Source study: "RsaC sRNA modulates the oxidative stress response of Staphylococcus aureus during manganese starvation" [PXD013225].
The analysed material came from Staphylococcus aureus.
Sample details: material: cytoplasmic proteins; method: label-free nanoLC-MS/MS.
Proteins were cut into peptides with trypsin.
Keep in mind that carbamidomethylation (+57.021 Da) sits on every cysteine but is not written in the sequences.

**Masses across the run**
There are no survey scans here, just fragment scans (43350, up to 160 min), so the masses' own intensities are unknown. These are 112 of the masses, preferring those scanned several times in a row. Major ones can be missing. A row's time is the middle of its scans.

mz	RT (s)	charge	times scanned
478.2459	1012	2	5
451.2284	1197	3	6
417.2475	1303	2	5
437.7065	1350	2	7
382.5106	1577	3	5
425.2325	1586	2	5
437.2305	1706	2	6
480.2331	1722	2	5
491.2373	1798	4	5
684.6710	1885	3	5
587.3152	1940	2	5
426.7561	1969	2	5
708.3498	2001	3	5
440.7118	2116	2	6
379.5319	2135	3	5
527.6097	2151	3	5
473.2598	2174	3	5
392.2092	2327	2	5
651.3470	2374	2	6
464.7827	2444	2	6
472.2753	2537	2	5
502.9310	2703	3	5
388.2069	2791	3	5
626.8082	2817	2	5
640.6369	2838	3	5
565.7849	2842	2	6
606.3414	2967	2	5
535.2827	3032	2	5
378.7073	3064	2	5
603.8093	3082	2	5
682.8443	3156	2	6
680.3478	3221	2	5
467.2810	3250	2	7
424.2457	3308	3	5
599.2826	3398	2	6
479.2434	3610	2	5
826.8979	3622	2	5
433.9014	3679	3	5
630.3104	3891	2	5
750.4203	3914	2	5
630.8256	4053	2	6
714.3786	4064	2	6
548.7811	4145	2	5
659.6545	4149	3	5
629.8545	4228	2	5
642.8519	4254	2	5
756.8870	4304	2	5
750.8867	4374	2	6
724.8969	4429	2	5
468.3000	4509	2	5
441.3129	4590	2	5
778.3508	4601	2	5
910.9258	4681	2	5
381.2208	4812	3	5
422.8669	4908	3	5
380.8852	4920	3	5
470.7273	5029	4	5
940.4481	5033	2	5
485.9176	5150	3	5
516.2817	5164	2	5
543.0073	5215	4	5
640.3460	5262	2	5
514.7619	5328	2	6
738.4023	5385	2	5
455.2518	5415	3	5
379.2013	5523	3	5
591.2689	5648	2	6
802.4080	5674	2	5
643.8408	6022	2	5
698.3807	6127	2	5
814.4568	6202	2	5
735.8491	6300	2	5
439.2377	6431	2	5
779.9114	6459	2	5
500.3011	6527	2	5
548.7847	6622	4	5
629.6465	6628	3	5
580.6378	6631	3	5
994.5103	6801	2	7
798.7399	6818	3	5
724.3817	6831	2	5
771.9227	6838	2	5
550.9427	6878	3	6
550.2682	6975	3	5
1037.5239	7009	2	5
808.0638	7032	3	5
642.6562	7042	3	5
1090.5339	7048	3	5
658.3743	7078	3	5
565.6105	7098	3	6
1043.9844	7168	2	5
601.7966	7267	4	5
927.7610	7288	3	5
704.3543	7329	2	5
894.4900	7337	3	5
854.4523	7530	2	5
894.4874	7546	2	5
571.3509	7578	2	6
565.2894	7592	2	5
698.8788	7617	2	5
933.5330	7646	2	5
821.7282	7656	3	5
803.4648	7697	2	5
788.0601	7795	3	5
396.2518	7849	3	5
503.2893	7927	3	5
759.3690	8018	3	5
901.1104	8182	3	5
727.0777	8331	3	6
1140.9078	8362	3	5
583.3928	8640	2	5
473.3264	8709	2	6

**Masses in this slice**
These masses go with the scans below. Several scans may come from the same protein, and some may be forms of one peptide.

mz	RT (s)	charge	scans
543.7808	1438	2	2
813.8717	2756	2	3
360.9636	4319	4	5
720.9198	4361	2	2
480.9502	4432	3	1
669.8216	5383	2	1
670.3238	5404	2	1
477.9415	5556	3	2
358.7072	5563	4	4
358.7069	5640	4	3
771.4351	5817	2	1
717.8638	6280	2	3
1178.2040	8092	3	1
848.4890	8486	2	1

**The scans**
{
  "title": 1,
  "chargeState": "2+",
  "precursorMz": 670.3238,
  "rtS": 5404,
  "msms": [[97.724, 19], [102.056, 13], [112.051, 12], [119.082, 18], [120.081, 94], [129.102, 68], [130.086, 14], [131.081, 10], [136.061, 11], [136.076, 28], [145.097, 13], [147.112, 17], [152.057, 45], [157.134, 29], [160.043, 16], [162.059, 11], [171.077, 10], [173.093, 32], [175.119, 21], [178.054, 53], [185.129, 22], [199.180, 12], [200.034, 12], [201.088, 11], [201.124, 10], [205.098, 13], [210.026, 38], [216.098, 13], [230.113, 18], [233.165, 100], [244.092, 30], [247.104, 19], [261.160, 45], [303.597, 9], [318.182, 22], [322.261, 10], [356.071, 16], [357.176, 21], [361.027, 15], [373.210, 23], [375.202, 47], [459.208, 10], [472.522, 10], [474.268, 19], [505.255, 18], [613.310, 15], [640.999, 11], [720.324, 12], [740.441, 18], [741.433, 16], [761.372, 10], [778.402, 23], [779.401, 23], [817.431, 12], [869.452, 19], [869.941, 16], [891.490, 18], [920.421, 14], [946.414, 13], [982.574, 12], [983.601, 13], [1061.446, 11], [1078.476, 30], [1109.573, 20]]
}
Peptide: IFGTAEDMVKNN via the M+1 peak
Est. probability: 99%
From: L-serine dehydratase (sdaAA, A0A6A8FDT7)
Peak annotations: 247.104: y2, 375.202: y3, 474.268: y4, 720.324: y6, 920.421: y8, 1078.476: y10, 261.160: b2, 318.182: b3, 1061.446: y10-NH3, 233.165: a2, 230.113: internal GTA, 102.056: immonium E, 120.081: immonium F

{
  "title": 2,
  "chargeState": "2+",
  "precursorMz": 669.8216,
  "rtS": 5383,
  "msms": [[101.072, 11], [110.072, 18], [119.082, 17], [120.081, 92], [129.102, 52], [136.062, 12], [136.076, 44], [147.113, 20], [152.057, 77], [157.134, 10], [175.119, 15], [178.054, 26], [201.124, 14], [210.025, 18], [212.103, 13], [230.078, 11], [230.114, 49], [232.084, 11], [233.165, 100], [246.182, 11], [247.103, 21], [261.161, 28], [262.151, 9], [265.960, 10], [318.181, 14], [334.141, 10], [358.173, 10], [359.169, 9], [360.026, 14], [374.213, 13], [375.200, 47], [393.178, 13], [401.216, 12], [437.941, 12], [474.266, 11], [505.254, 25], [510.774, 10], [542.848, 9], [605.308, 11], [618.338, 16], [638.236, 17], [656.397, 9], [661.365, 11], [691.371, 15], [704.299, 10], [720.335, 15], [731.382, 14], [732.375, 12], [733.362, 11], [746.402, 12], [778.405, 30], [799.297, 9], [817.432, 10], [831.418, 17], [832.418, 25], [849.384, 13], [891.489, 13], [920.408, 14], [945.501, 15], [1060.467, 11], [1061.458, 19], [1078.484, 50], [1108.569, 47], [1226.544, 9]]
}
Peptide: IFGTAEDMVKNN
Est. probability: 99%
From: L-serine dehydratase (sdaAA, A0A6A8FDT7)
Peak annotations: 247.103: y2, 375.200: y3, 474.266: y4, 605.308: y5, 720.335: y6, 849.384: y7, 920.408: y8, 1078.484: y10, 261.161: b2, 318.181: b3, 230.078: y2-NH3, 358.173: y3-NH3, 1060.467: y10-H2O, 1061.458: y10-NH3, 401.216: b4-H2O, 233.165: a2, 212.103: internal GTA-H2O, 230.114: internal GTA, 120.081: immonium F

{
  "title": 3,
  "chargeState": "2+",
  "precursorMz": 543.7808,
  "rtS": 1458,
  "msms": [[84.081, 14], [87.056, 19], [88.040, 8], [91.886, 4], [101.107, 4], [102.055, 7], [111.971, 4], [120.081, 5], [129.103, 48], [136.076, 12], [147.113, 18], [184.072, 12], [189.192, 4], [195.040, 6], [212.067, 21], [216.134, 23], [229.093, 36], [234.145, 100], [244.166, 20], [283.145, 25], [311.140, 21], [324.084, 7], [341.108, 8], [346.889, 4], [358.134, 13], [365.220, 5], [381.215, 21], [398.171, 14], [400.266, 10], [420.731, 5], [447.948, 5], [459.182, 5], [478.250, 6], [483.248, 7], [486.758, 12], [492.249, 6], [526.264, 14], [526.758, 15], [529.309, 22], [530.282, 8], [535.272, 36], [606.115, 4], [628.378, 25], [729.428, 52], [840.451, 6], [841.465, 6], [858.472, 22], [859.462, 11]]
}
Peptide: NNETVERPK
Est. probability: 99%
From: tRNA pseudouridine synthase B (truB, P65854)
Peak annotations: 147.113: y1, 244.166: y2, 400.266: y3, 529.309: y4, 628.378: y5, 729.428: y6, 365.220: y6++, 858.472: y7, 486.758: y8++, 229.093: b2, 358.134: b3, 459.182: b4, 129.103: y1-H2O, 840.451: y7-H2O, 420.731: y7-H2O++, 478.250: y8-NH3++, 212.067: b2-NH3, 341.108: b3-NH3, 87.056: a1, 535.272: precursor-NH3++, 84.081: immonium K-NH3, 101.107: immonium K, 102.055: immonium E

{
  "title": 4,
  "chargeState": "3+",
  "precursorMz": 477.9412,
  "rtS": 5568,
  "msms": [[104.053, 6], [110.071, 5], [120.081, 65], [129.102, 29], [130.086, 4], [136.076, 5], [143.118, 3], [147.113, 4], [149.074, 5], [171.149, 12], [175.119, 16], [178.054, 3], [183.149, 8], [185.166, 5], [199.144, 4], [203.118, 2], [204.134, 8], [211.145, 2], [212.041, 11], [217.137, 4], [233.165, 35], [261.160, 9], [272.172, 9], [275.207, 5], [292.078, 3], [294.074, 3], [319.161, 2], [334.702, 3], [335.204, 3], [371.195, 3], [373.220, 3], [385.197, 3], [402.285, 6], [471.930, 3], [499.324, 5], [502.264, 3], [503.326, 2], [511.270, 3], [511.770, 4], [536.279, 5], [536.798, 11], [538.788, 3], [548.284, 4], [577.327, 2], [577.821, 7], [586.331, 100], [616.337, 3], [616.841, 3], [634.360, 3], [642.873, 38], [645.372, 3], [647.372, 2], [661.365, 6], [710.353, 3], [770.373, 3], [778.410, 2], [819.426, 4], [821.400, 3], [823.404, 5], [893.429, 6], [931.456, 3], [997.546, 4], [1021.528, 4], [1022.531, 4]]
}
Peptide: FLVDREGNVVKR
Est. probability: 99%
From: Glutathione peroxidase homolog BsaA (bsaA, P64290)
Peak annotations: 175.119: y1, 402.285: y3, 536.798: y9++, 586.331: y10++, 642.873: y11++, 261.160: b2, 931.456: b8, 577.327: y10-H2O++, 577.821: y10-NH3++, 634.360: y11-NH3++, 233.165: a2, 171.149: internal VV-CO, 199.144: internal VV, 120.081: immonium F

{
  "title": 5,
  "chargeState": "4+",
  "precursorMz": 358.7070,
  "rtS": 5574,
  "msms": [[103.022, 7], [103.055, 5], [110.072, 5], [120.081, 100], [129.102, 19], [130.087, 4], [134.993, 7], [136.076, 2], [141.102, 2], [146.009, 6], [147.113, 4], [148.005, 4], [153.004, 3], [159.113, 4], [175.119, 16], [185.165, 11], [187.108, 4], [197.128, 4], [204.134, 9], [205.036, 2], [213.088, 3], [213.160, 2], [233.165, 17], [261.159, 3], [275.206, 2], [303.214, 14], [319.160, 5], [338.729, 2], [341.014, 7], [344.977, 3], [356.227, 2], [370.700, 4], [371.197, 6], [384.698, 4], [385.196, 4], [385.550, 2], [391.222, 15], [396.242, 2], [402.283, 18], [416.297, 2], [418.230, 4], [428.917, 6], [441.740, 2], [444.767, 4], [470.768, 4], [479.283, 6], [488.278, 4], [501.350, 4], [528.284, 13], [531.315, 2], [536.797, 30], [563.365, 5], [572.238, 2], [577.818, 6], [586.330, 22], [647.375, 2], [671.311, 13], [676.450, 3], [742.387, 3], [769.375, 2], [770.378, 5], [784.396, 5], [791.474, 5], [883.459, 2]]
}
The same neutral mass as scan 4, at another charge and at about the same time. Recurring here: scan 4's b2, y1, y3, y9++ and y10++.
Peptide: FLVDREGNVVKR
Est. probability: 99%
From: Glutathione peroxidase homolog BsaA (bsaA, P64290)
Peak annotations: 175.119: y1, 303.214: y2, 402.283: y3, 501.350: y4, 479.283: y8++, 536.797: y9++, 586.330: y10++, 391.222: y10+++, 428.917: y11+++, 261.159: b2, 470.768: y8-NH3++, 528.284: y9-NH3++, 577.818: y10-NH3++, 742.387: b6-H2O, 233.165: a2, 185.165: internal LV-CO, 213.160: internal LV, 120.081: immonium F

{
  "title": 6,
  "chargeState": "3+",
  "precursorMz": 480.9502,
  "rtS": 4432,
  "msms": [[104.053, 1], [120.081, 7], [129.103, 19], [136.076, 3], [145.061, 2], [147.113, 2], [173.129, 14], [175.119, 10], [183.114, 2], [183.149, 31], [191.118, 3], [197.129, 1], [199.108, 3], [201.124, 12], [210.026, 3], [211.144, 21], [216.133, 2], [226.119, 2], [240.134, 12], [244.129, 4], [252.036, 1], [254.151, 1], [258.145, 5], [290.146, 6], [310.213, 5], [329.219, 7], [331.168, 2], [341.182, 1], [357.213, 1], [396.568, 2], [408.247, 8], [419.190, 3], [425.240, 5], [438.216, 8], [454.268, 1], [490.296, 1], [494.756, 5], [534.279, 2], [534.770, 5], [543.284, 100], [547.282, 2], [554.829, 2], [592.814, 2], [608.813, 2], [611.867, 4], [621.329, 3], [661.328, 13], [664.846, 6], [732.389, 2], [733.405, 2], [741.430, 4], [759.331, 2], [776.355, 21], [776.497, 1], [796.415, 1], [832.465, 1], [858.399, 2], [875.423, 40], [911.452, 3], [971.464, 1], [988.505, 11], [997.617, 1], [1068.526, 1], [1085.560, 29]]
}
Peptide: FAPQKKPVQIER
Est. probability: 90%
From: Glutathione peroxidase homolog BsaA (bsaA, P64290)
Peak annotations: 175.119: y1, 741.430: y6, 997.617: y8, 611.867: y10++, 408.247: y10+++, 490.296: y8-H2O++, 554.829: y9-NH3++, 191.118: a2, 120.081: immonium F
Likely co-fragmented peptide: ISGVPIVDNKEDR, charge 3, m/z 481.26; its peaks: 201.124: b2, 258.145: b3, 290.146: y2, 357.213: b4, 419.190: y3, 454.268: b5, 547.282: y4, 661.328: y5, 776.355: y6, 875.423: y7, 988.505: y8, 1085.560: y9

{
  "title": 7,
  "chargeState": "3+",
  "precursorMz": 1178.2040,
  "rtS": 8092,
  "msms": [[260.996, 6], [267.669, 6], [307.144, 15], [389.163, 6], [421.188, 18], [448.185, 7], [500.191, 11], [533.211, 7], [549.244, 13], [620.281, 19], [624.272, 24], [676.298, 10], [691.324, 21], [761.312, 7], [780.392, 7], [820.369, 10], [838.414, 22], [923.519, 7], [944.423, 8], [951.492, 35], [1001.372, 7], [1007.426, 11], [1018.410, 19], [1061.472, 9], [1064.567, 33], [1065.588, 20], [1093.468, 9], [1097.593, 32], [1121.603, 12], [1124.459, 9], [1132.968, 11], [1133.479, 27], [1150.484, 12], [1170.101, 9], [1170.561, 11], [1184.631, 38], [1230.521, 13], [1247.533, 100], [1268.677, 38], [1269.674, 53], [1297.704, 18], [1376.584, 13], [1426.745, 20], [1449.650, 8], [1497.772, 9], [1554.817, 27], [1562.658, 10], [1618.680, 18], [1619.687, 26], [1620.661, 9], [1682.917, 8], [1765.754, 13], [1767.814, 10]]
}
Peptide: YKDQGFVILGFPCNQFGGQEPGSGEEAAQNCK
Est. probability: 99%
From: Glutathione peroxidase homolog BsaA (bsaA, P64290)
Peak annotations: 307.144: y2, 421.188: y3, 549.244: y4, 620.281: y5, 691.324: y6, 820.369: y7, 1093.468: y10, 1150.484: y11, 1247.533: y12, 624.272: y12++, 1376.584: y13, 1618.680: y16, 1765.754: y17, 1132.968: y21++, 838.414: b7, 951.492: b8, 1064.567: b9, 1121.603: b10, 1268.677: b11, 1230.521: y12-NH3, 1124.459: y21-NH3++, 448.185: internal DQGF, 500.191: internal PCNQ, 1133.479: y21++ M+1, 1269.674: b11 M+1, 1619.687: y16 M+1

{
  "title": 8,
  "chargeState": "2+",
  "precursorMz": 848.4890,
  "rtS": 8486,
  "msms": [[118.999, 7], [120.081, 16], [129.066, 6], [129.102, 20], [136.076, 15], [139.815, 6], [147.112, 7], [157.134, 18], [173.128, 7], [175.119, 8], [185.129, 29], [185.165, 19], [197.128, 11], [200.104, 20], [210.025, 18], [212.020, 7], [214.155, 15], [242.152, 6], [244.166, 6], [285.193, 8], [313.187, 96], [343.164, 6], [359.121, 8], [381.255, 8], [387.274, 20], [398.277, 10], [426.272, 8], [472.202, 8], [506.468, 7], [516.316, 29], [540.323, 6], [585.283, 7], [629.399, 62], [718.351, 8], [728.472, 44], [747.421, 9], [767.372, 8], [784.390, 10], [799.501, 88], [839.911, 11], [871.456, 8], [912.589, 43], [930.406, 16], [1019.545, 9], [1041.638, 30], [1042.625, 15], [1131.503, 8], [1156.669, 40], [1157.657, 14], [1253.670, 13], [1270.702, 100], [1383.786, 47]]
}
Peptide: LAQINDEIAVIERVL
Est. probability: 99%
From: tRNA (Adenine-N(1))-methyltransferase (D7S40_03850, A0A641ADB8)
Peak annotations: 387.274: y3, 516.316: y4, 629.399: y5, 728.472: y6, 799.501: y7, 912.589: y8, 1041.638: y9, 1156.669: y10, 1270.702: y11, 1383.786: y12, 185.129: b2, 313.187: b3, 426.272: b4, 540.323: b5, 784.390: b7, 1253.670: y11-NH3, 747.421: y13-H2O++, 157.134: a2, 285.193: a3, 398.277: a4, 200.104: internal AQ, 214.155: internal QI-CO, 242.152: internal QI, 343.164: internal IND, 359.121: internal NDE, 472.202: internal INDE

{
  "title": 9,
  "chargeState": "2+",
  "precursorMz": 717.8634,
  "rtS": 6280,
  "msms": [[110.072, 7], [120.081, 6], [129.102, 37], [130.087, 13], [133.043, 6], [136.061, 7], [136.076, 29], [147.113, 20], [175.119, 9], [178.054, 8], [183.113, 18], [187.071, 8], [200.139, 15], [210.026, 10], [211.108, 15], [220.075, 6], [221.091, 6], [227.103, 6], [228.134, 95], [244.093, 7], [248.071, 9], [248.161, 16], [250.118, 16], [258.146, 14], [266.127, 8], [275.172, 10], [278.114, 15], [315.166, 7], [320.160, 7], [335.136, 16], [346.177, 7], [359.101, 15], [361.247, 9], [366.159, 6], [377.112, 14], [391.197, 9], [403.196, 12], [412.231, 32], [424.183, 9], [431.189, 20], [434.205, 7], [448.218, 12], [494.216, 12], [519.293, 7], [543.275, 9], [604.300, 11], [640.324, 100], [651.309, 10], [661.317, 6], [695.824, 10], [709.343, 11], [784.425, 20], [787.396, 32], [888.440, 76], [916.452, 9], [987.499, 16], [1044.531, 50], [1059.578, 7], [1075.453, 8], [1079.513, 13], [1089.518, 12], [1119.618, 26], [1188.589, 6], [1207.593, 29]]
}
Peptide: LNYGVTFPMHQK
Est. probability: 99%
From: Glutathione peroxidase homolog BsaA (bsaA, P64290)
Peak annotations: 147.113: y1, 275.172: y2, 412.231: y3, 543.275: y4, 640.324: y5, 787.396: y6, 888.440: y7, 1044.531: y9, 1207.593: y10, 604.300: y10++, 661.317: y11++, 228.134: b2, 391.197: b3, 448.218: b4, 129.102: y1-H2O, 130.087: y1-NH3, 258.146: y2-NH3, 211.108: b2-NH3, 431.189: b4-NH3, 200.139: a2, 221.091: internal YG, 250.118: internal NY-CO, 266.127: internal HQ, 278.114: internal NY, 320.160: internal YGV, 335.136: internal NYG, 346.177: internal TFP, 366.159: internal PMH, 434.205: internal NYGV, 494.216: internal PMHQ, 110.072: immonium H, 120.081: immonium F, 136.076: immonium Y
Likely co-fragmented peptide: CSEFKPYYLTK, charge 2, m/z 718.35; its peaks: 248.071: b2, 248.161: y2, 361.247: y3, 377.112: b3, 784.425: y6, 1075.453: b8

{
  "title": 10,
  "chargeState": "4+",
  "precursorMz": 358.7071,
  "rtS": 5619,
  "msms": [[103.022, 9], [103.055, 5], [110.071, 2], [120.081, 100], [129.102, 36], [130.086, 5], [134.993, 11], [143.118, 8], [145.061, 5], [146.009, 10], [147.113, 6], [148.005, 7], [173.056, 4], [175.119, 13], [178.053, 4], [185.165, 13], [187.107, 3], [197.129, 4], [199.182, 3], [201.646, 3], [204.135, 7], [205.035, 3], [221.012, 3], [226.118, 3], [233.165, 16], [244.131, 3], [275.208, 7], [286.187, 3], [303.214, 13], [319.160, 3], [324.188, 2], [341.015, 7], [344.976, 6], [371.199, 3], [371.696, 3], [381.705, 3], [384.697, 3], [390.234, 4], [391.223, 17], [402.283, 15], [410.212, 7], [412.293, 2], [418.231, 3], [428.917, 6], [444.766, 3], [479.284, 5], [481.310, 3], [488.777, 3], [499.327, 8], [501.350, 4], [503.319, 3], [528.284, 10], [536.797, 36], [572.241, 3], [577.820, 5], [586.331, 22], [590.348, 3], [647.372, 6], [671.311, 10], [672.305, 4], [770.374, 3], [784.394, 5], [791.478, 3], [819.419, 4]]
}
The same precursor as scan 5. The peaks in common include that scan's y2, y3, y4, y8++, y9++, y10++, y10+++ and y11+++.
Peptide: FLVDREGNVVKR
Est. probability: 99%
From: Glutathione peroxidase homolog BsaA (bsaA, P64290)
Peak annotations: 175.119: y1, 303.214: y2, 402.283: y3, 201.646: y3++, 501.350: y4, 479.284: y8++, 536.797: y9++, 586.331: y10++, 391.223: y10+++, 428.917: y11+++, 286.187: y2-NH3, 528.284: y9-NH3++, 577.820: y10-NH3++, 371.696: b6-H2O++, 233.165: a2, 120.081: immonium F

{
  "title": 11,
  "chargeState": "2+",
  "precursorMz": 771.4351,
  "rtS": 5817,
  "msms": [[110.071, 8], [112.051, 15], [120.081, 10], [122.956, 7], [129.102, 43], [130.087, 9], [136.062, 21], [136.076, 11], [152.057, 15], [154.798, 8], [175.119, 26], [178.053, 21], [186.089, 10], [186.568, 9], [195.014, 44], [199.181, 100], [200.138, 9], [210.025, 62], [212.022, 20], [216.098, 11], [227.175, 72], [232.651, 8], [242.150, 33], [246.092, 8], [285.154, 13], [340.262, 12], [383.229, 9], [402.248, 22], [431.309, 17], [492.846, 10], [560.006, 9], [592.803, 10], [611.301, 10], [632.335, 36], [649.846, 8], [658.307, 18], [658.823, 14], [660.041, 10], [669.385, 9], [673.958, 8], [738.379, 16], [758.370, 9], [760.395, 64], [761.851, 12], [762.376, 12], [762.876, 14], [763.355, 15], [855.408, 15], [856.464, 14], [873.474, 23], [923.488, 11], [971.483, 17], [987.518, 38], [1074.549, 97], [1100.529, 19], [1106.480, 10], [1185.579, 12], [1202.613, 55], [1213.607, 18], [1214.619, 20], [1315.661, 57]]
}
Peptide: LILQSNIQTENLR
Est. probability: 99%
From: tRNA (Adenine-N(1))-methyltransferase (D7S40_03850, A0A641ADB8)
Peak annotations: 175.119: y1, 402.248: y3, 632.335: y5, 760.395: y6, 873.474: y7, 987.518: y8, 1074.549: y9, 1202.613: y10, 227.175: b2, 340.262: b3, 669.385: b6, 856.464: y7-NH3, 1185.579: y10-NH3, 592.803: y10-H2O++, 649.846: y11-NH3++, 199.181: a2, 216.098: internal QS, 242.150: internal LQ

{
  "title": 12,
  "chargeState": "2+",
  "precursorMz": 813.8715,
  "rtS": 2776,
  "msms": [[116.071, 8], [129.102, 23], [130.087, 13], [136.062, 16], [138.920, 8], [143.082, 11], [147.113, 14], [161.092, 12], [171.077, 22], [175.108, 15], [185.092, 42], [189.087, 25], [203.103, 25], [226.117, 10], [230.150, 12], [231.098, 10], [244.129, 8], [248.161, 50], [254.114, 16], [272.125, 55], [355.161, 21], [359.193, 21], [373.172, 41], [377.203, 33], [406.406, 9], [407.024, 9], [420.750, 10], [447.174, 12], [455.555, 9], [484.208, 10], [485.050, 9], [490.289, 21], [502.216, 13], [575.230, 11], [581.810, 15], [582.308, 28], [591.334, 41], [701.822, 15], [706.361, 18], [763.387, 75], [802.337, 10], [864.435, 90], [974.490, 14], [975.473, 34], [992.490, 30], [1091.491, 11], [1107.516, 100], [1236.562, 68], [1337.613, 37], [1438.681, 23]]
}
Peptide: STTTEDQTGDTLETK
Est. probability: 99%
From: tRNA pseudouridine synthase B (truB, P65854)
Peak annotations: 147.113: y1, 248.161: y2, 377.203: y3, 490.289: y4, 591.334: y5, 706.361: y6, 763.387: y7, 864.435: y8, 992.490: y9, 1107.516: y10, 1236.562: y11, 1337.613: y12, 189.087: b2, 129.102: y1-H2O, 130.087: y1-NH3, 230.150: y2-H2O, 359.193: y3-H2O, 974.490: y9-H2O, 975.473: y9-NH3, 171.077: b2-H2O, 272.125: b3-H2O, 373.172: b4-H2O, 502.216: b5-H2O, 161.092: a2, 175.108: internal TT-CO, 185.092: internal TT-H2O, 203.103: internal TT, 231.098: internal TE, 447.174: internal TTED

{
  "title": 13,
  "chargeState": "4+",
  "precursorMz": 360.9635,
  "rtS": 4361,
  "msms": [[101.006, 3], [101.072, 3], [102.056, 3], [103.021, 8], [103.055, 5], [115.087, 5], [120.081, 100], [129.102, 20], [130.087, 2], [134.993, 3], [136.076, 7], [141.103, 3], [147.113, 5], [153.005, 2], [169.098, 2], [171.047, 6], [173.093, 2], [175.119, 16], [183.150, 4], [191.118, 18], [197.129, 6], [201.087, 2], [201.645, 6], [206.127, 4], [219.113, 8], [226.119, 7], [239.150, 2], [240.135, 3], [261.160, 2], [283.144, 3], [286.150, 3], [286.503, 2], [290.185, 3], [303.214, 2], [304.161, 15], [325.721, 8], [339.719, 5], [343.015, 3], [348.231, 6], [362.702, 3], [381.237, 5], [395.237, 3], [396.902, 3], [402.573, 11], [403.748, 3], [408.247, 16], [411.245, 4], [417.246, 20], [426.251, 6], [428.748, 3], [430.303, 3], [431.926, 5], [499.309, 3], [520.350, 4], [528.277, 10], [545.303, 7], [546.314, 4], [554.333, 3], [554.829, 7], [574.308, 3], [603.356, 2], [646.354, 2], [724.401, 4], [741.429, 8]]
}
The same neutral mass as scan 6, at another charge. Shared peaks include that scan's y1, y6 and y10+++.
Peptide: FAPQKKPVQIER
Est. probability: 99%
From: Glutathione peroxidase homolog BsaA (bsaA, P64290)
Peak annotations: 175.119: y1, 304.161: y2, 417.246: y3, 545.303: y4, 741.429: y6, 499.309: y8++, 408.247: y10+++, 431.926: y11+++, 219.113: b2, 286.150: y2-H2O, 528.277: y4-NH3, 724.401: y6-NH3, 362.702: y6-NH3++, 554.333: y9-H2O++, 554.829: y9-NH3++, 603.356: y10-NH3++, 191.118: a2, 141.103: internal AP-CO, 169.098: internal AP, 197.129: internal PV, 226.119: internal PQ, 101.072: immonium Q, 102.056: immonium E, 120.081: immonium F

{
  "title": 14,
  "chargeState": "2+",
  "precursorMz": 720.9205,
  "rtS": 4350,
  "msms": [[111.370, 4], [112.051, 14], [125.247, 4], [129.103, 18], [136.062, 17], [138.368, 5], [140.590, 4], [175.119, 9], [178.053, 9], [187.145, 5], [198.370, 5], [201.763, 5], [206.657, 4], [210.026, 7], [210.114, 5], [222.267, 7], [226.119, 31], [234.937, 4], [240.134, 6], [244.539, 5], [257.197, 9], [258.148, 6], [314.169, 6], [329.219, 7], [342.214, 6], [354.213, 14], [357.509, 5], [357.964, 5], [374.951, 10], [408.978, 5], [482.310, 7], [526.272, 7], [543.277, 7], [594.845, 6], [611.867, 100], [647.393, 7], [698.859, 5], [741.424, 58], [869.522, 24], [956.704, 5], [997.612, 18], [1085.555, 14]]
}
The same neutral mass as scan 6, in a different charge state. The peaks in common include that scan's y1, y6, y8 and y10++.
Peptide: FAPQKKPVQIER
Est. probability: 99%
From: Glutathione peroxidase homolog BsaA (bsaA, P64290)
Peak annotations: 175.119: y1, 741.424: y6, 869.522: y7, 997.612: y8, 611.867: y10++, 647.393: y11++, 226.119: internal PQ, 257.197: internal KK, 354.213: internal PQK, 482.310: internal PQKK

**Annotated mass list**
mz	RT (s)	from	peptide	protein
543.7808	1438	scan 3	NNETVERPK	truB
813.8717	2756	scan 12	STTTEDQTGDTLETK	truB
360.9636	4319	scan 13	FAPQKKPVQIER	bsaA
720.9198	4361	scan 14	FAPQKKPVQIER	bsaA
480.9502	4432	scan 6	FAPQKKPVQIER	bsaA
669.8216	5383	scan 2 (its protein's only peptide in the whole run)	IFGTAEDMVKNN	sdaAA (rests on one peptide)
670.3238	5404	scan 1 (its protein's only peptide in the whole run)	IFGTAEDMVKNN via the M+1 peak	sdaAA (rests on one peptide)
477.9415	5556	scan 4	FLVDREGNVVKR	bsaA
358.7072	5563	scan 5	FLVDREGNVVKR	bsaA
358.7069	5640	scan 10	FLVDREGNVVKR	bsaA
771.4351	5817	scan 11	LILQSNIQTENLR	tRNA (Adenine-N(1))-methyltransferase (A0A641ADB8)
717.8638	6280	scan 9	LNYGVTFPMHQK	bsaA
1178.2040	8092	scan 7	YKDQGFVILGFPCNQFGGQEPGSGEEAAQNCK	bsaA
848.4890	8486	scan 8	LAQINDEIAVIERVL	tRNA (Adenine-N(1))-methyltransferase (A0A641ADB8)

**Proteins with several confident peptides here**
- Scans 3 and 12: 2 peptides of tRNA pseudouridine synthase B (truB, P65854). These scans cover residues 76-90 and 136-144 of its 305 residues.
- Scans 4, 5, 6, 7, 9, 10, 13 and 14: 4 peptides of Glutathione peroxidase homolog BsaA (bsaA, P64290). These scans cover residues 52-95 and 129-152 of its 158 residues.
- Scans 8 and 11: 2 peptides of tRNA (Adenine-N(1))-methyltransferase (D7S40_03850, A0A641ADB8). These scans cover residues 116-128 and 211-225 of its 225 residues.